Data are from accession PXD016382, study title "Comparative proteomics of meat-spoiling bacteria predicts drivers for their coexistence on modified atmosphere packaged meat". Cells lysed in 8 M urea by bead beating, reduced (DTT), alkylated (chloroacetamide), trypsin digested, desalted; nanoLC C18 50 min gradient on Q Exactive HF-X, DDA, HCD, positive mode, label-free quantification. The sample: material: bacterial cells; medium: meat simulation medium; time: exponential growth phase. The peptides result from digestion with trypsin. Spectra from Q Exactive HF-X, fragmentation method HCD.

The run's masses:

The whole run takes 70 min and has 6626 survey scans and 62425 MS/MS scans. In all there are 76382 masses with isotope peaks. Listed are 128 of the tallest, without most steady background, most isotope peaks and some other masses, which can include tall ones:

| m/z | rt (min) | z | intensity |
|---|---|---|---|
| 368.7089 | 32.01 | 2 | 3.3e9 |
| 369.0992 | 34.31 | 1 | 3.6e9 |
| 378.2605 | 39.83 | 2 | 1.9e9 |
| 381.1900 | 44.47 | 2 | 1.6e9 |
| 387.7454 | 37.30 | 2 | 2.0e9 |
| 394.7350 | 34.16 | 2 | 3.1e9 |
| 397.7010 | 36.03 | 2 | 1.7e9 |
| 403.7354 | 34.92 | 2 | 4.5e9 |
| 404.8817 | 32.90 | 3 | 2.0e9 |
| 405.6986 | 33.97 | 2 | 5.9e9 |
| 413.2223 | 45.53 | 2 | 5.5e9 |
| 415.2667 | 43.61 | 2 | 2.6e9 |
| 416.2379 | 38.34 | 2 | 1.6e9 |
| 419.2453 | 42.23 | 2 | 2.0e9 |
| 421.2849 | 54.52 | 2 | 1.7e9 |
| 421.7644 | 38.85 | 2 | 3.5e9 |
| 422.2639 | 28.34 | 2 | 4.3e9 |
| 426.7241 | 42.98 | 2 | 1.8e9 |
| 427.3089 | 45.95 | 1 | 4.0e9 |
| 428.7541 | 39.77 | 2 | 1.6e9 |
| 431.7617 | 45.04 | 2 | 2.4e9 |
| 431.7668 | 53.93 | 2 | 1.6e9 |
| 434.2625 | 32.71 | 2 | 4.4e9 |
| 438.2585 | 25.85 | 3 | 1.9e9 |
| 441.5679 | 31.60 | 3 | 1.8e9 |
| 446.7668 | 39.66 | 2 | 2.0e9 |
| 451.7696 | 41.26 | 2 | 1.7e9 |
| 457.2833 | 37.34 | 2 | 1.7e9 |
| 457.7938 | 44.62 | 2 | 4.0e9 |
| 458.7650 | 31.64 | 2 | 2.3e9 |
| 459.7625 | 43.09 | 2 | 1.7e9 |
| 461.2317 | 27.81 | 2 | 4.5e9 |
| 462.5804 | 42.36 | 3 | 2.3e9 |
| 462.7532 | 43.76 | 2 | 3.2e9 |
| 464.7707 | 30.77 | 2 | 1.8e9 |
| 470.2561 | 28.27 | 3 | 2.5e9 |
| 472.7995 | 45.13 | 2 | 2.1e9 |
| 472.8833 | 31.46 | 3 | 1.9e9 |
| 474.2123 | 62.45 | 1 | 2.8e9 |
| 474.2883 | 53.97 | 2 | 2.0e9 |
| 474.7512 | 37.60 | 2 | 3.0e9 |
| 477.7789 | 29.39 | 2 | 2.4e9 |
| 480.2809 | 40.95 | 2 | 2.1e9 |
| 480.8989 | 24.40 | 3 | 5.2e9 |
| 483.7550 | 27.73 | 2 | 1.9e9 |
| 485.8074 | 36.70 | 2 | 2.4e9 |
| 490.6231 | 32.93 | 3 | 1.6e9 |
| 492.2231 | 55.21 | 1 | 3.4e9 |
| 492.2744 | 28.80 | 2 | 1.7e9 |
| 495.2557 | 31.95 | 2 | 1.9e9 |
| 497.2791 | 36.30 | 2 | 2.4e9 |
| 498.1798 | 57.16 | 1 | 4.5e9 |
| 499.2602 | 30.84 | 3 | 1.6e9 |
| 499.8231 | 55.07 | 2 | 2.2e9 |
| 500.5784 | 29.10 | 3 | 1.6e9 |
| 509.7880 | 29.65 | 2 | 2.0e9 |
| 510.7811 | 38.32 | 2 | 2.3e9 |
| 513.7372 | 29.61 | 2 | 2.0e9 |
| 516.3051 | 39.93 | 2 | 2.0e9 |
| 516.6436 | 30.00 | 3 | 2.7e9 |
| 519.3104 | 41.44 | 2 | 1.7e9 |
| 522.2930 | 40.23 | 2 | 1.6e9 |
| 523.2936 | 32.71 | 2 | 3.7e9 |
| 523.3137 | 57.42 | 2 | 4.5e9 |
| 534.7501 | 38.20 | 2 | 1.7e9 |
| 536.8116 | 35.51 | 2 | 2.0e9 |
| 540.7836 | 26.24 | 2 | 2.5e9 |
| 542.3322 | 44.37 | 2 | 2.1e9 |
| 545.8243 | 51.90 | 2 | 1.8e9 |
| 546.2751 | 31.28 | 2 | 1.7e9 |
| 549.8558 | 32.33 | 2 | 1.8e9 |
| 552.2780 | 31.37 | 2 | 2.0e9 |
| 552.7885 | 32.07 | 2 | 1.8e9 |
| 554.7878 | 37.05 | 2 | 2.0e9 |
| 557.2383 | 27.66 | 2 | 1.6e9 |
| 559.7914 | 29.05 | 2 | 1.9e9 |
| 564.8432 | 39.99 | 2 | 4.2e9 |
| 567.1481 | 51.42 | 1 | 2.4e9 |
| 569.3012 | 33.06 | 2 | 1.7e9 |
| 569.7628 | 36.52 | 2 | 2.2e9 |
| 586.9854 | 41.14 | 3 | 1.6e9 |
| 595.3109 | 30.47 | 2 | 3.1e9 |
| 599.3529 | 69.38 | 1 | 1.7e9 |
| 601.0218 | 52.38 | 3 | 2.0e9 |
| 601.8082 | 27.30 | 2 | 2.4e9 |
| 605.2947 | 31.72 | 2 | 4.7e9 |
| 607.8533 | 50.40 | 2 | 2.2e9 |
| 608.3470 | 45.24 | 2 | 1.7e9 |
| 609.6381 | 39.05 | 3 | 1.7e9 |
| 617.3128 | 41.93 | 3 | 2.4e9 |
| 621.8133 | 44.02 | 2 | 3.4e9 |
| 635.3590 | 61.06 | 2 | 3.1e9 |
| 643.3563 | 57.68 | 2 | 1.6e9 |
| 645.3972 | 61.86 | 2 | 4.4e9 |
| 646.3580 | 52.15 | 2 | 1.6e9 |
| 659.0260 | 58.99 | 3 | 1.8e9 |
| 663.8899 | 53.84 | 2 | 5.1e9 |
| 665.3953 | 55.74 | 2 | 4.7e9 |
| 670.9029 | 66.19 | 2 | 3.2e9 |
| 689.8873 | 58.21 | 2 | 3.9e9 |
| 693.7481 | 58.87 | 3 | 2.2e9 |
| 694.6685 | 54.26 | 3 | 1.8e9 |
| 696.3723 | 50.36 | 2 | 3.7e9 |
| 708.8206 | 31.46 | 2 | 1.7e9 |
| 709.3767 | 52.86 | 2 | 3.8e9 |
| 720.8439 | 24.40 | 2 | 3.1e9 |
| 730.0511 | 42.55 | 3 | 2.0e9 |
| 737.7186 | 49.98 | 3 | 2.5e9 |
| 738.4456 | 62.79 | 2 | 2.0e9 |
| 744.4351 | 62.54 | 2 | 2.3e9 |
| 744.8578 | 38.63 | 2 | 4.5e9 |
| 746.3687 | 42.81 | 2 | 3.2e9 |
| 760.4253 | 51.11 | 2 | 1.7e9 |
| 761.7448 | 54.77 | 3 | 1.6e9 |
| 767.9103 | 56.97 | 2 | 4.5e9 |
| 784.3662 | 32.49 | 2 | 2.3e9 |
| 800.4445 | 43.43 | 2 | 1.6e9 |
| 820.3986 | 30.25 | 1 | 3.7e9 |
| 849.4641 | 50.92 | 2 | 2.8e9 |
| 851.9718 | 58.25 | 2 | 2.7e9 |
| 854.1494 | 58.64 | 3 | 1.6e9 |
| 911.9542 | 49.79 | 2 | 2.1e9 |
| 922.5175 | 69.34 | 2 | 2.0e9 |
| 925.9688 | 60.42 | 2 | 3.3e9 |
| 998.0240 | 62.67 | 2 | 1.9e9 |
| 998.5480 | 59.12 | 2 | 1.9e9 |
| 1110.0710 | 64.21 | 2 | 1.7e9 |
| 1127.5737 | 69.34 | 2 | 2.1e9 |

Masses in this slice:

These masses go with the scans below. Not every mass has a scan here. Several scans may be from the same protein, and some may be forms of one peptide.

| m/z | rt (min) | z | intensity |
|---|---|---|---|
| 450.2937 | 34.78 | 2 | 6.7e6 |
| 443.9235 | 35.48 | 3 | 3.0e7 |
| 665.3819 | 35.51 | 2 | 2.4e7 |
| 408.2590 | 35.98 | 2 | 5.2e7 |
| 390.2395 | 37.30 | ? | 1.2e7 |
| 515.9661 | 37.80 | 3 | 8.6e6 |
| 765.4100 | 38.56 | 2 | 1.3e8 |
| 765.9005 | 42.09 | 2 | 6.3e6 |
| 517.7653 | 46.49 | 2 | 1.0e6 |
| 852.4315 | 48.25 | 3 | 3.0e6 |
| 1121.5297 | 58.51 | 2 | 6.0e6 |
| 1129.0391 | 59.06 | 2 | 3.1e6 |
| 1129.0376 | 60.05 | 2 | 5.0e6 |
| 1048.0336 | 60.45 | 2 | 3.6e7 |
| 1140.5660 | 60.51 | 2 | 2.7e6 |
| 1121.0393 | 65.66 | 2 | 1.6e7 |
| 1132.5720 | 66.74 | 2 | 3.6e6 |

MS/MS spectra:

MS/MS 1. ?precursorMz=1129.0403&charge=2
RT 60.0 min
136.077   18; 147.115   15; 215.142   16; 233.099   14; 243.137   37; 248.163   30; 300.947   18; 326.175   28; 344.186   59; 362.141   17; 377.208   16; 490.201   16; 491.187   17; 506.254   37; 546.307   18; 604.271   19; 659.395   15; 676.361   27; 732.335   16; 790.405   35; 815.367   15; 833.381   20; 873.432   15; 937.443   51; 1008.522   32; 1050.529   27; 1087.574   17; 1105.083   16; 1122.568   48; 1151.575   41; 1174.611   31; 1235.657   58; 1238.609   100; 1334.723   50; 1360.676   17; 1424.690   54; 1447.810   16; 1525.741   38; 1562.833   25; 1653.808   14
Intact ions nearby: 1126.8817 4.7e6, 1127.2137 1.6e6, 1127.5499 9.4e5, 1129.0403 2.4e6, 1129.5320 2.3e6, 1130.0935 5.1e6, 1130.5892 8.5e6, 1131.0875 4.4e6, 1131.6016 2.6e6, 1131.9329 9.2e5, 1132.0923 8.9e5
Peak annotations: 147.115 -> y1, 248.163 -> y2, 377.208 -> y3, 506.254 -> y4, 676.361 -> y6, 790.405 -> y7, 937.443 -> y8, 1050.529 -> y9, 1151.575 -> y10, 1238.609 -> y11, 1424.690 -> y12, 1525.741 -> y13, 1653.808 -> y14, 243.137 -> b2, 344.186 -> b3, 604.271 -> b5, 732.335 -> b6, 833.381 -> b7, 1087.574 -> y10-64, 1174.611 -> y11-64, 326.175 -> b3-18, 815.367 -> b7-18, 215.142 -> a2, 233.099 -> int TM, 362.141 -> int ETM, 490.201 -> int TMEQ, 491.187 -> int ETME
Candidate: IETMEQTWSTIM(+15.99)NGLEETK (99%)
Protein: Toxic anion resistance protein (RAK27_13155, A0AAW9JS43)

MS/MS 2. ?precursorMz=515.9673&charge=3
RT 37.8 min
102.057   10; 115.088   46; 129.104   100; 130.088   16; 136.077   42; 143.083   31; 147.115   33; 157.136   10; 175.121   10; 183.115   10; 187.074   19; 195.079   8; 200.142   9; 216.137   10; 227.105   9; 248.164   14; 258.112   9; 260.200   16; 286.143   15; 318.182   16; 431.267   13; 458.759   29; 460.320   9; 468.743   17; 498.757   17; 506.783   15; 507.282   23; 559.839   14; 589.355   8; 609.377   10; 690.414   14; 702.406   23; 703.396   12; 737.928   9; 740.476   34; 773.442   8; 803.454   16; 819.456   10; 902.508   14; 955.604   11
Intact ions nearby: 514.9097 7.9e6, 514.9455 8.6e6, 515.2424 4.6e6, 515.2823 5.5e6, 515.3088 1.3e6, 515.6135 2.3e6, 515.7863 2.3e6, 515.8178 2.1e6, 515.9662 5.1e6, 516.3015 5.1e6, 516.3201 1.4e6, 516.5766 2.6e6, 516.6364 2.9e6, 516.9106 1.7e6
Peak annotations: 147.115 -> y1, 318.182 -> y3, 431.267 -> y4, 216.137 -> y4^2+, 740.476 -> y7, 955.604 -> y9, 559.839 -> y10^2+, 609.377 -> y11^2+, 702.406 -> y13^2+, 737.928 -> y14^2+, 143.083 -> b2, 129.104 -> y1-18, 130.088 -> y1-17, 115.088 -> a2, 773.442 -> precursor^2+, 187.074 -> int GE, 258.112 -> int AGE, 286.143 -> int GEV, 102.057 -> immonium E, 136.077 -> immonium Y
Candidate: AAGEVYSKPIVIGNK (99%)
Protein: Acetyltransferase (RAK27_12915, A0AAW9JVF7)

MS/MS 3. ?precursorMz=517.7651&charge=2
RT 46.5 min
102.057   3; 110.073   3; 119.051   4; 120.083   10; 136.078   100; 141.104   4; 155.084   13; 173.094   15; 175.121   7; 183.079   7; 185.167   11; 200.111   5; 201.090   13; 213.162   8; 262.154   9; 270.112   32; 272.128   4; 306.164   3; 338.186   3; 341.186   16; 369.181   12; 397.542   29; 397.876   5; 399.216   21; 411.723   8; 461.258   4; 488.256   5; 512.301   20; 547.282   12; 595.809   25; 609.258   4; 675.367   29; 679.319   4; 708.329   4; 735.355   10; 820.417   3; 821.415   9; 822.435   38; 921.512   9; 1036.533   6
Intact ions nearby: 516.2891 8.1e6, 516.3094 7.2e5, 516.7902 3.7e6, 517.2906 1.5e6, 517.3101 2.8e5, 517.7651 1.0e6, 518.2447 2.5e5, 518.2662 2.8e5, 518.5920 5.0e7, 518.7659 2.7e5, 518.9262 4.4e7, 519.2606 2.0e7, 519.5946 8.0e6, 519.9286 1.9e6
Peak annotations: 175.121 -> y1, 735.355 -> y6
Candidate: IWSMDINR (30%)
Protein: Effector binding domain-containing protein (RAK27_09430, A0AAW9JUD6), if the peptide is right

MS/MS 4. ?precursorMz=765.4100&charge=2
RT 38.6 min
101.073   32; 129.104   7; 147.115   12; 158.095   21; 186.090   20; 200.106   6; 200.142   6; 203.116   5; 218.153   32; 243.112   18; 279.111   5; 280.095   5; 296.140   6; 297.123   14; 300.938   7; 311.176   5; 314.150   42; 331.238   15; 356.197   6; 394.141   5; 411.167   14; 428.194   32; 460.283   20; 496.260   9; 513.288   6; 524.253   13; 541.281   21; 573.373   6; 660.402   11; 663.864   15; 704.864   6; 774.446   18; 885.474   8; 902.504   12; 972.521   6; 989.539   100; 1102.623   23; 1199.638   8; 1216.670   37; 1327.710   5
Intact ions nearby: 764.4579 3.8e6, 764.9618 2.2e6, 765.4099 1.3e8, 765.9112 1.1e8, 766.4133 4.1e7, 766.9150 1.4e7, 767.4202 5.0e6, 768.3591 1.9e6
Peak annotations: 147.115 -> y1, 218.153 -> y2, 331.238 -> y3, 460.283 -> y4, 573.373 -> y5, 660.402 -> y6, 774.446 -> y7, 902.504 -> y8, 989.539 -> y9, 1102.623 -> y10, 1216.670 -> y11, 186.090 -> b2, 314.150 -> b3, 428.194 -> b4, 541.281 -> b5, 129.104 -> y1-18, 200.142 -> y2-18, 885.474 -> y8-17, 972.521 -> y9-17, 1199.638 -> y11-17, 1327.710 -> y12-17, 663.864 -> y12-18^2+, 296.140 -> b3-18, 297.123 -> b3-17, 411.167 -> b4-17, 524.253 -> b5-17, 158.095 -> a2, 513.288 -> a5, 200.106 -> int AQ, 243.112 -> int QN, 356.197 -> int QNI, 101.073 -> immonium Q
Candidate: NAQNISQNSIEIAK (99%)
Protein: Toxic anion resistance protein (RAK27_13155, A0AAW9JS43)

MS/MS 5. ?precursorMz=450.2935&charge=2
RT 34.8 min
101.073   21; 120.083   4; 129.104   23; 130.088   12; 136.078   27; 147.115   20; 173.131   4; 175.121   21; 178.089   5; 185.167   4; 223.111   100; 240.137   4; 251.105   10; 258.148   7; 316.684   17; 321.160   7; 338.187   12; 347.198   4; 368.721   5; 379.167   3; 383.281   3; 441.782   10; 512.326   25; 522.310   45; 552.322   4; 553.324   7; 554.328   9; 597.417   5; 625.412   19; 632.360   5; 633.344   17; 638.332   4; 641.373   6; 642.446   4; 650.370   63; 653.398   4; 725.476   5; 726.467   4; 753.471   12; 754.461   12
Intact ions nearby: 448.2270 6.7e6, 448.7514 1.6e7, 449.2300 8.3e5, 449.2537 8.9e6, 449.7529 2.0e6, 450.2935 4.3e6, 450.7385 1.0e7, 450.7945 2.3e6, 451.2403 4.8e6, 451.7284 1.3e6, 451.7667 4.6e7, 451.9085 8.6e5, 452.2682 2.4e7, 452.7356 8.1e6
Peak annotations: 147.115 -> y1, 383.281 -> b3, 512.326 -> b4, 625.412 -> b5, 753.471 -> b6, 129.104 -> y1-18, 130.088 -> y1-17, 258.148 -> y2-17, 597.417 -> a5, 725.476 -> a6, 441.782 -> precursor-17^2+, 101.073 -> immonium Q
Candidate: RLLELQK (95%)
Protein: Toxic anion resistance protein (RAK27_13155, A0AAW9JS43)

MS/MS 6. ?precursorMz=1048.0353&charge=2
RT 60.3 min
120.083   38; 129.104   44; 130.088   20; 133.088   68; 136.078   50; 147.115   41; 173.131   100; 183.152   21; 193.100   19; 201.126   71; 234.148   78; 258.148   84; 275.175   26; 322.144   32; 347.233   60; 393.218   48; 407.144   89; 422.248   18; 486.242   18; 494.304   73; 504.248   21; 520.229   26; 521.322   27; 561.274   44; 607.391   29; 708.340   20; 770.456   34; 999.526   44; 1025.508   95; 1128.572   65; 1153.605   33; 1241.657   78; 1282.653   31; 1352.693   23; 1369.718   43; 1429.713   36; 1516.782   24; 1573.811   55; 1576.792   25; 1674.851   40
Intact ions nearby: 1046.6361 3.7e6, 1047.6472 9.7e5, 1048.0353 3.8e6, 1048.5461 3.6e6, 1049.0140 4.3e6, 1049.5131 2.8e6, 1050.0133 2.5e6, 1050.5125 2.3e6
Peak annotations: 147.115 -> y1, 234.148 -> y2, 347.233 -> y3, 494.304 -> y4, 607.391 -> y5, 770.456 -> y6, 999.526 -> y8, 1128.572 -> y9, 1241.657 -> y10, 1369.718 -> y11, 1516.782 -> y12, 1573.811 -> y13, 1674.851 -> y14, 201.126 -> b2, 258.148 -> b3, 129.104 -> y1-18, 130.088 -> y1-17, 1352.693 -> y11-17, 504.248 -> b5-18, 561.274 -> b6-18, 708.340 -> b7-18, 173.131 -> a2, 322.144 -> int GYT, 120.083 -> immonium F, 136.078 -> immonium Y
Candidate: TVGYTGFQLENDYLFLSK (99%)
Protein: GNAT family N-acetyltransferase (RAK27_03640, A0AAW9K2R7)
Likely also present: GM(+15.99)WLFYEKPETEFFGAK, 2+, precursor 1048.51. Ions: 275.175 -> y3, 422.248 -> y4, 1025.508 -> y9, 1153.605 -> y10, 1282.653 -> y11

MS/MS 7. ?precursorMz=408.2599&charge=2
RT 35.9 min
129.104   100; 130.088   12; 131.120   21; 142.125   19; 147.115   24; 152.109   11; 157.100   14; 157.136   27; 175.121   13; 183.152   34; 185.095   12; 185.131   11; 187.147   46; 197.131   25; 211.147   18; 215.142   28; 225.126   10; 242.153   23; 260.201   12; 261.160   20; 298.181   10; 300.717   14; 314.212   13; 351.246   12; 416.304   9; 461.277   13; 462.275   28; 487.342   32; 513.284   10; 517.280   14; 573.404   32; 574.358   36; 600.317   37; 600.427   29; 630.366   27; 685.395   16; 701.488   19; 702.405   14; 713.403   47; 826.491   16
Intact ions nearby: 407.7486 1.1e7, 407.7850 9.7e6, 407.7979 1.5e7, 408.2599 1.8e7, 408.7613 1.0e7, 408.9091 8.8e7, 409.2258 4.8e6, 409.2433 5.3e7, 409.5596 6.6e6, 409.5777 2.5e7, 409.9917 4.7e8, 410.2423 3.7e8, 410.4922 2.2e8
Peak annotations: 147.115 -> y1, 261.160 -> y2, 461.277 -> y4, 574.358 -> y5, 242.153 -> b2, 129.104 -> y1-18, 130.088 -> y1-17, 685.395 -> y6-17, 225.126 -> b2-17
Candidate: IQLTVNK (98%)
Protein: GNAT family N-acetyltransferase (RAK27_03640, A0AAW9K2R7)
Likely also present: LTSPIISTHAGK, 3+, precursor 408.91. Ions: 215.142 -> b2, 513.284 -> y5, 600.317 -> y6, 713.403 -> y7, 826.491 -> y8

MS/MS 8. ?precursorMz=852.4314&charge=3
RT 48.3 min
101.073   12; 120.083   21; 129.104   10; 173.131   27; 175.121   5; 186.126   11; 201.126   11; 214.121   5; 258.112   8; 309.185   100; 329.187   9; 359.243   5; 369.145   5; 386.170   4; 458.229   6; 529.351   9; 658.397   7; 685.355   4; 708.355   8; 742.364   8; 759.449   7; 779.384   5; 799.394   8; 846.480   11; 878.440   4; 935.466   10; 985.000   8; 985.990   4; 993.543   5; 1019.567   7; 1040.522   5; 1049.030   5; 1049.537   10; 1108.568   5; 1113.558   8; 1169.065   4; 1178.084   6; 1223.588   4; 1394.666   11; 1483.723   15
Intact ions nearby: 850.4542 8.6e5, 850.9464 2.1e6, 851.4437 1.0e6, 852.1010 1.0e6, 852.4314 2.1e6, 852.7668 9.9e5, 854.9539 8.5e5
Peak annotations: 175.121 -> y1, 359.243 -> y3, 529.351 -> y5, 658.397 -> y6, 759.449 -> y7, 846.480 -> y8, 993.543 -> y9, 1108.568 -> y10, 1223.588 -> y11, 1483.723 -> y13, 742.364 -> y13^2+, 878.440 -> y16^2+, 935.466 -> y17^2+, 985.000 -> y18^2+, 1049.030 -> y19^2+, 1113.558 -> y20^2+, 201.126 -> b2, 329.187 -> b3, 458.229 -> b4, 685.355 -> b6, 799.394 -> b7, 1040.522 -> y19-17^2+, 1169.065 -> y21-17^2+, 173.131 -> a2, 186.126 -> int GK, 214.121 -> int VN, 258.112 -> int QE, 386.170 -> int QEQ, 101.073 -> immonium Q, 120.083 -> immonium F, 1049.537 -> y19^2+ 13C
Candidate: SLQEQVNSGKPYDDFSTEAVLAR as its M+1 isotope (99%)
Protein: Acetyltransferase (RAK27_12915, A0AAW9JVF7)

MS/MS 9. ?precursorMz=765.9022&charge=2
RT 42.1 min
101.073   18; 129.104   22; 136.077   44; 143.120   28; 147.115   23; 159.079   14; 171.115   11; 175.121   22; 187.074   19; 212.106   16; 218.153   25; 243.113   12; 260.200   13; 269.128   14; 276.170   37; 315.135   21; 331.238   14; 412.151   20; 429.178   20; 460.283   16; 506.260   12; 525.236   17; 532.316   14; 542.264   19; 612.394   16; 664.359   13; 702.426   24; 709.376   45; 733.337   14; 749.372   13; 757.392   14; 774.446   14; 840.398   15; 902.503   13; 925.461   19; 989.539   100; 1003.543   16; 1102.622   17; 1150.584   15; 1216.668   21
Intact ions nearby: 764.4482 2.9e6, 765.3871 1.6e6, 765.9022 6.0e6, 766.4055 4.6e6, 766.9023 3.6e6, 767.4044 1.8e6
Relative to scan 4, this peptide measures about 0.98 Da heavier. Recurring here: that scan's y2, y3, y4, y7, y8, y9, y10 and y11. Moved by the same mass: that scan's b2 to 187.074, b3 to 315.135, b4 to 429.178, b5 to 542.264.
Peak annotations: 147.115 -> y1, 218.153 -> y2, 331.238 -> y3, 460.283 -> y4, 774.446 -> y7, 902.503 -> y8, 989.539 -> y9, 1102.622 -> y10, 1216.668 -> y11, 187.074 -> b2, 315.135 -> b3, 429.178 -> b4, 542.264 -> b5, 129.104 -> y1-18, 664.359 -> y12-17^2+, 412.151 -> b4-17, 525.236 -> b5-17, 159.079 -> a2, 757.392 -> precursor-17^2+, 243.113 -> int QN, 101.073 -> immonium Q
Candidate: N(+0.98)AQNISQNSIEIAK (95%)
Protein: Toxic anion resistance protein (RAK27_13155, A0AAW9JS43)

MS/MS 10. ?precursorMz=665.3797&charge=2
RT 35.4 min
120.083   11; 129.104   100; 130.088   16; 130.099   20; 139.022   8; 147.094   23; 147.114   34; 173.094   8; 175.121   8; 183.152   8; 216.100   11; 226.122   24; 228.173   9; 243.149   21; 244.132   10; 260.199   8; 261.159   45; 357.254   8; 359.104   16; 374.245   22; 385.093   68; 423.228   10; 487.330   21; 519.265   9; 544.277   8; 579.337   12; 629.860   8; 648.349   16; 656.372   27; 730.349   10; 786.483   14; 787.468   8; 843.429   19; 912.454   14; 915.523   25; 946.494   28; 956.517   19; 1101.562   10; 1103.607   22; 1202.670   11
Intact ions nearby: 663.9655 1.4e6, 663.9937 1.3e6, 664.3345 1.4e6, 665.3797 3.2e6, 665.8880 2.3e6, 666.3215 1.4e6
Peak annotations: 147.114 -> y1, 261.159 -> y2, 374.245 -> y3, 487.330 -> y4, 786.483 -> y7, 915.523 -> y8, 579.337 -> y10^2+, 629.860 -> y11^2+, 173.094 -> b2, 544.277 -> b5, 730.349 -> b7, 843.429 -> b8, 956.517 -> b9, 129.104 -> y1-18, 130.088 -> y1-17, 243.149 -> y2-18, 244.132 -> y2-17, 656.372 -> precursor-18^2+
Candidate: ATNKEDAILLNK (99%)
Protein: GNAT family N-acetyltransferase (RAK27_03640, A0AAW9K2R7)

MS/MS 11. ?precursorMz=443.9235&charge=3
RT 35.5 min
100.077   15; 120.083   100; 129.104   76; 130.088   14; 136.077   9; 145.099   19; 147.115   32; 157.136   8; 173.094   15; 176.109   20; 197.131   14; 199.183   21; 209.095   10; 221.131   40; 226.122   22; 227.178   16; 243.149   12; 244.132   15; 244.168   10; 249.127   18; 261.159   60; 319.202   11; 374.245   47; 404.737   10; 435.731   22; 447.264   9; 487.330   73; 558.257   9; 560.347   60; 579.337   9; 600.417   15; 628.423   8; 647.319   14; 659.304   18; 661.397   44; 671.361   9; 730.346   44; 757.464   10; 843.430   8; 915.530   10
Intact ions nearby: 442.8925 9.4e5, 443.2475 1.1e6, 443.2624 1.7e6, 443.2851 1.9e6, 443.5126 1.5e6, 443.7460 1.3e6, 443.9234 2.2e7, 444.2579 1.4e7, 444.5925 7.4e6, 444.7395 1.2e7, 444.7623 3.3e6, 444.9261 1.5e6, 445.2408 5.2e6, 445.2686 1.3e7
Same neutral mass as scan 10, in a different charge state and at about the same time. The peaks in common include that scan's b7, b8, y1, y2, y3, y4, y8 and y10^2+.
Peak annotations: 147.115 -> y1, 261.159 -> y2, 374.245 -> y3, 487.330 -> y4, 244.168 -> y4^2+, 600.417 -> y5, 915.530 -> y8, 579.337 -> y10^2+, 173.094 -> b2, 659.304 -> b6, 730.346 -> b7, 843.430 -> b8, 129.104 -> y1-18, 130.088 -> y1-17, 243.149 -> y2-18, 244.132 -> y2-17, 145.099 -> a2
Candidate: ATNKEDAILLNK (99%)
Protein: GNAT family N-acetyltransferase (RAK27_03640, A0AAW9K2R7)

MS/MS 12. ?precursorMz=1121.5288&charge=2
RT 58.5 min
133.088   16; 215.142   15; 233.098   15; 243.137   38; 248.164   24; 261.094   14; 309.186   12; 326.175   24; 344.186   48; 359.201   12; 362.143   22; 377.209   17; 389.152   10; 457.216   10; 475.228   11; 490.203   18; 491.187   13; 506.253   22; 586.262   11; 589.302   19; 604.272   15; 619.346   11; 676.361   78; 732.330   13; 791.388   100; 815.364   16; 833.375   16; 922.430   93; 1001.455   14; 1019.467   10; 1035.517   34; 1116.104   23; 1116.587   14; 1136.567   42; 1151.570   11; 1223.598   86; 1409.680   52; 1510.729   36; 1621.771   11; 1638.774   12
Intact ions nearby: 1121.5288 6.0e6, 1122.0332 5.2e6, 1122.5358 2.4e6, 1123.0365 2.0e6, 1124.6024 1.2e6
Relative to scan 1, the neutral mass is about 15.02 Da lighter. Recurring here: that scan's b3, b5, b6, b7, y2, y3, y4 and y6. Moved by the same mass: that scan's y8 to 922.430, y9 to 1035.517, y10 to 1136.567, y11 to 1223.598, y12 to 1409.680.
Peak annotations: 248.164 -> y2, 377.209 -> y3, 506.253 -> y4, 676.361 -> y6, 791.388 -> y7, 922.430 -> y8, 1035.517 -> y9, 1136.567 -> y10, 1223.598 -> y11, 1409.680 -> y12, 1510.729 -> y13, 243.137 -> b2, 344.186 -> b3, 475.228 -> b4, 604.272 -> b5, 732.330 -> b6, 833.375 -> b7, 1019.467 -> b8, 359.201 -> y3-18, 1621.771 -> y14-17, 326.175 -> b3-18, 457.216 -> b4-18, 586.262 -> b5-18, 815.364 -> b7-18, 1001.455 -> b8-18, 215.142 -> a2, 233.098 -> int TM, 261.094 -> int ME, 362.143 -> int ETM, 389.152 -> int MEQ, 490.203 -> int TMEQ, 491.187 -> int ETME
Candidate: IETMEQTWSTIMN(+0.98)GLEETK (99%)
Protein: Toxic anion resistance protein (RAK27_13155, A0AAW9JS43)

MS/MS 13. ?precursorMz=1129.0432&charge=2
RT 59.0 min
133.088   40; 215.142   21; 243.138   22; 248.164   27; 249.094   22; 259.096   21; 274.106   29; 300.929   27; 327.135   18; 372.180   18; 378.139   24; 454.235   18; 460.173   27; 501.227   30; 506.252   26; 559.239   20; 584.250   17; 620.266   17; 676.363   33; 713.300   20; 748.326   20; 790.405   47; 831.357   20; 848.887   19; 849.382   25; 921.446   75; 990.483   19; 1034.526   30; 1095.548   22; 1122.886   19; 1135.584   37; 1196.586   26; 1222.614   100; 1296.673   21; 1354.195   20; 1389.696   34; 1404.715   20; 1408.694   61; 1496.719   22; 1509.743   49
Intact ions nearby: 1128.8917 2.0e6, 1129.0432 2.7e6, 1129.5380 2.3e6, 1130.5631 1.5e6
Same precursor as scan 1. A modification may sit on another residue here, which would move the fragments between the two sites. Recurring here: scan 1's b2, y2, y4, y6 and y7.
Peak annotations: 248.164 -> y2, 506.252 -> y4, 676.363 -> y6, 790.405 -> y7, 921.446 -> y8, 1034.526 -> y9, 1135.584 -> y10, 1222.614 -> y11, 1408.694 -> y12, 1509.743 -> y13, 243.138 -> b2, 620.266 -> b5, 748.326 -> b6, 849.382 -> b7, 831.357 -> b7-18, 215.142 -> a2, 249.094 -> int TM(+15.99), 259.096 -> int EE, 372.180 -> int LEE, 378.139 -> int ETM(+15.99)
Candidate: IETM(+15.99)EQTWSTIMNGLEETK (99%)
Protein: Toxic anion resistance protein (RAK27_13155, A0AAW9JS43)

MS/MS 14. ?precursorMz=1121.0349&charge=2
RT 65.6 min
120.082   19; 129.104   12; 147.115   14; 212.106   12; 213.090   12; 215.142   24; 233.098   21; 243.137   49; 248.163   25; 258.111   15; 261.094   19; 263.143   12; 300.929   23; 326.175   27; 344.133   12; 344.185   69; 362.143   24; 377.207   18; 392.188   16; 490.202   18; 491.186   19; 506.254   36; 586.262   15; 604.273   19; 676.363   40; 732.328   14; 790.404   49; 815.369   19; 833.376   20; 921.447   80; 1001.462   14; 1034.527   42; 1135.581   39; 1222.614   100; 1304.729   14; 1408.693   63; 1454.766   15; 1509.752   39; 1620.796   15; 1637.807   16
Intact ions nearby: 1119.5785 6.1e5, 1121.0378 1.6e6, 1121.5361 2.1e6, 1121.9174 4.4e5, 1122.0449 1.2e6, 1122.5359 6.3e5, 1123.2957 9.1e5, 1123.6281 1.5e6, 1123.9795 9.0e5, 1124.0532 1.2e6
Compared with scan 12, this peptide measures about 0.99 Da lighter. Recurring here: that scan's b3, b5, b6, b7, y2, y3, y4 and y6. Moved by the same mass: scan 12's y7 to 790.404, y8 to 921.447, y9 to 1034.527, y10 to 1135.581, y11 to 1222.614.
Peak annotations: 147.115 -> y1, 248.163 -> y2, 377.207 -> y3, 506.254 -> y4, 676.363 -> y6, 790.404 -> y7, 921.447 -> y8, 1034.527 -> y9, 1135.581 -> y10, 1222.614 -> y11, 1408.693 -> y12, 1509.752 -> y13, 1637.807 -> y14, 243.137 -> b2, 344.185 -> b3, 604.273 -> b5, 732.328 -> b6, 833.376 -> b7, 129.104 -> y1-18, 326.175 -> b3-18, 586.262 -> b5-18, 815.369 -> b7-18, 1001.462 -> b8-18, 215.142 -> a2, 233.098 -> int TM, 258.111 -> int EQ, 261.094 -> int ME, 344.133 -> int ETM-18, 362.143 -> int ETM, 490.202 -> int TMEQ, 491.186 -> int ETME
Candidate: IETMEQTWSTIMNGLEETK (99%)
Protein: Toxic anion resistance protein (RAK27_13155, A0AAW9JS43)

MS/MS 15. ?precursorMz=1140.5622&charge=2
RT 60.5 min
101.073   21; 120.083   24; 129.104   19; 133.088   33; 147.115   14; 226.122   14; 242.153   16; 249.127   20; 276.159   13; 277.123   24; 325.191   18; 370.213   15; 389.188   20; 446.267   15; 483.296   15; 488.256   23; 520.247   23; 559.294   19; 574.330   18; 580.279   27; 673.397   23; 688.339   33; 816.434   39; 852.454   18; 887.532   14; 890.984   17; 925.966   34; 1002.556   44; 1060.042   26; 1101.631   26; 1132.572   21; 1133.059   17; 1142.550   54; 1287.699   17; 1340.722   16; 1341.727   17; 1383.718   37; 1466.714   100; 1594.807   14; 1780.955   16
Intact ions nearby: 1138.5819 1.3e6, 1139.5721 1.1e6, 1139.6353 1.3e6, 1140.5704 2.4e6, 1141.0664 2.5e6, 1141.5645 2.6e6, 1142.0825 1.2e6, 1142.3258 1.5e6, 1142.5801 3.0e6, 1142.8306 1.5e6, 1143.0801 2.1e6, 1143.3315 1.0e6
Peak annotations: 147.115 -> y1, 580.279 -> y5, 520.247 -> b4, 120.083 -> immonium F
Candidate: IYQDIVNGM(+15.99)NYFLINFDGK (60%)
Protein: GNAT family N-acetyltransferase (RAK27_03640, A0AAW9K2R7), if the peptide is right

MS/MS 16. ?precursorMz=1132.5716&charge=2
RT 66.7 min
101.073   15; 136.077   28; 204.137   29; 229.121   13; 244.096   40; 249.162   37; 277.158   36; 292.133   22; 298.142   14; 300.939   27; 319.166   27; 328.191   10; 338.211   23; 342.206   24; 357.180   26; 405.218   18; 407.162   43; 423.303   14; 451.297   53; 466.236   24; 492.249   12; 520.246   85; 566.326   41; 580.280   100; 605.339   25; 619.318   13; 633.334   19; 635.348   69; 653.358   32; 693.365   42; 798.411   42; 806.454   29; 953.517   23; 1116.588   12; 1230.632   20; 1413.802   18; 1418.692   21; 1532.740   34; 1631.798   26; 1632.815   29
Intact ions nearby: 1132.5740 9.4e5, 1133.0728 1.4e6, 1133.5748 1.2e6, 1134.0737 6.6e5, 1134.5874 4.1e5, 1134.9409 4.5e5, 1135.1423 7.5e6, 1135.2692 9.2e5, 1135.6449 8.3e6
Peak annotations: 204.137 -> y2, 319.166 -> y3, 466.236 -> y4, 580.280 -> y5, 693.365 -> y6, 806.454 -> y7, 953.517 -> y8, 1116.588 -> y9, 1230.632 -> y10, 1418.692 -> y12, 1532.740 -> y13, 1631.798 -> y14, 277.158 -> b2, 405.218 -> b3, 520.246 -> b4, 633.334 -> b5, 249.162 -> a2, 492.249 -> a4, 605.339 -> a5, 229.121 -> int DI, 244.096 -> int QD, 292.133 -> int YQ, 328.191 -> int DIV, 357.180 -> int QDI, 407.162 -> int YQD, 101.073 -> immonium Q, 136.077 -> immonium Y, 1632.815 -> y14 13C
Candidate: IYQDIVNGMNYFLINFDGK (99%)
Protein: GNAT family N-acetyltransferase (RAK27_03640, A0AAW9K2R7)

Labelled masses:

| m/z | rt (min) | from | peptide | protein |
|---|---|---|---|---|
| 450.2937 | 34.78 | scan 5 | RLLELQK | Toxic anion resistance protein (A0AAW9JS43) |
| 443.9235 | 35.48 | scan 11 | ATNKEDAILLNK | GNAT family N-acetyltransferase (A0AAW9K2R7) |
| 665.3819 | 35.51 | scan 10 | ATNKEDAILLNK | GNAT family N-acetyltransferase (A0AAW9K2R7) |
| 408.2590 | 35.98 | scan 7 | IQLTVNK | GNAT family N-acetyltransferase (A0AAW9K2R7) |
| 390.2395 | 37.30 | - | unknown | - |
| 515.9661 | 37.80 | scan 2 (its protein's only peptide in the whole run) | AAGEVYSKPIVIGNK | Acetyltransferase (A0AAW9JVF7) (rests on one peptide) |
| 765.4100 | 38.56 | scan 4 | NAQNISQNSIEIAK | Toxic anion resistance protein (A0AAW9JS43) |
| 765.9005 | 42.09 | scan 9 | N(+0.98)AQNISQNSIEIAK | Toxic anion resistance protein (A0AAW9JS43) |
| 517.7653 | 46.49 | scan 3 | IWSMDINR (only a guess) | Effector binding domain-containing protein (A0AAW9JUD6), if the peptide is right |
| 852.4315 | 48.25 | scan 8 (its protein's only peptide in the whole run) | SLQEQVNSGKPYDDFSTEAVLAR as its M+1 isotope | Acetyltransferase (A0AAW9JVF7) (rests on one peptide) |
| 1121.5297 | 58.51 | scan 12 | IETMEQTWSTIMN(+0.98)GLEETK | Toxic anion resistance protein (A0AAW9JS43) |
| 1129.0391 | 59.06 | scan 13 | IETM(+15.99)EQTWSTIMNGLEETK | Toxic anion resistance protein (A0AAW9JS43) |
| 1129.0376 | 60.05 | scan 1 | IETMEQTWSTIM(+15.99)NGLEETK | Toxic anion resistance protein (A0AAW9JS43) |
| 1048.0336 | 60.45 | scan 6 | TVGYTGFQLENDYLFLSK | GNAT family N-acetyltransferase (A0AAW9K2R7) |
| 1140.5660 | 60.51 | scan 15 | IYQDIVNGM(+15.99)NYFLINFDGK (uncertain) | GNAT family N-acetyltransferase (A0AAW9K2R7), if the peptide is right |
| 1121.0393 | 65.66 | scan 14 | IETMEQTWSTIMNGLEETK | Toxic anion resistance protein (A0AAW9JS43) |
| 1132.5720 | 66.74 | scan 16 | IYQDIVNGMNYFLINFDGK | GNAT family N-acetyltransferase (A0AAW9K2R7) |

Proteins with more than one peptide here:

- Scans 1, 4, 5, 9, 12, 13 and 14: 3 peptides of Toxic anion resistance protein (RAK27_13155, A0AAW9JS43). These scans cover residues 296-309, 318-336 and 352-358 of its 367 residues.
- Scans 2 and 8: 2 peptides of Acetyltransferase (RAK27_12915, A0AAW9JVF7). These scans cover residues 2-24 and 121-135 of its 186 residues.
- Scans 6, 7, 10, 11 and 16: 4 peptides of GNAT family N-acetyltransferase (RAK27_03640, A0AAW9K2R7). These scans cover residues 7-18, 50-86 and 118-124 of its 168 residues. Scan 15 may belong here too.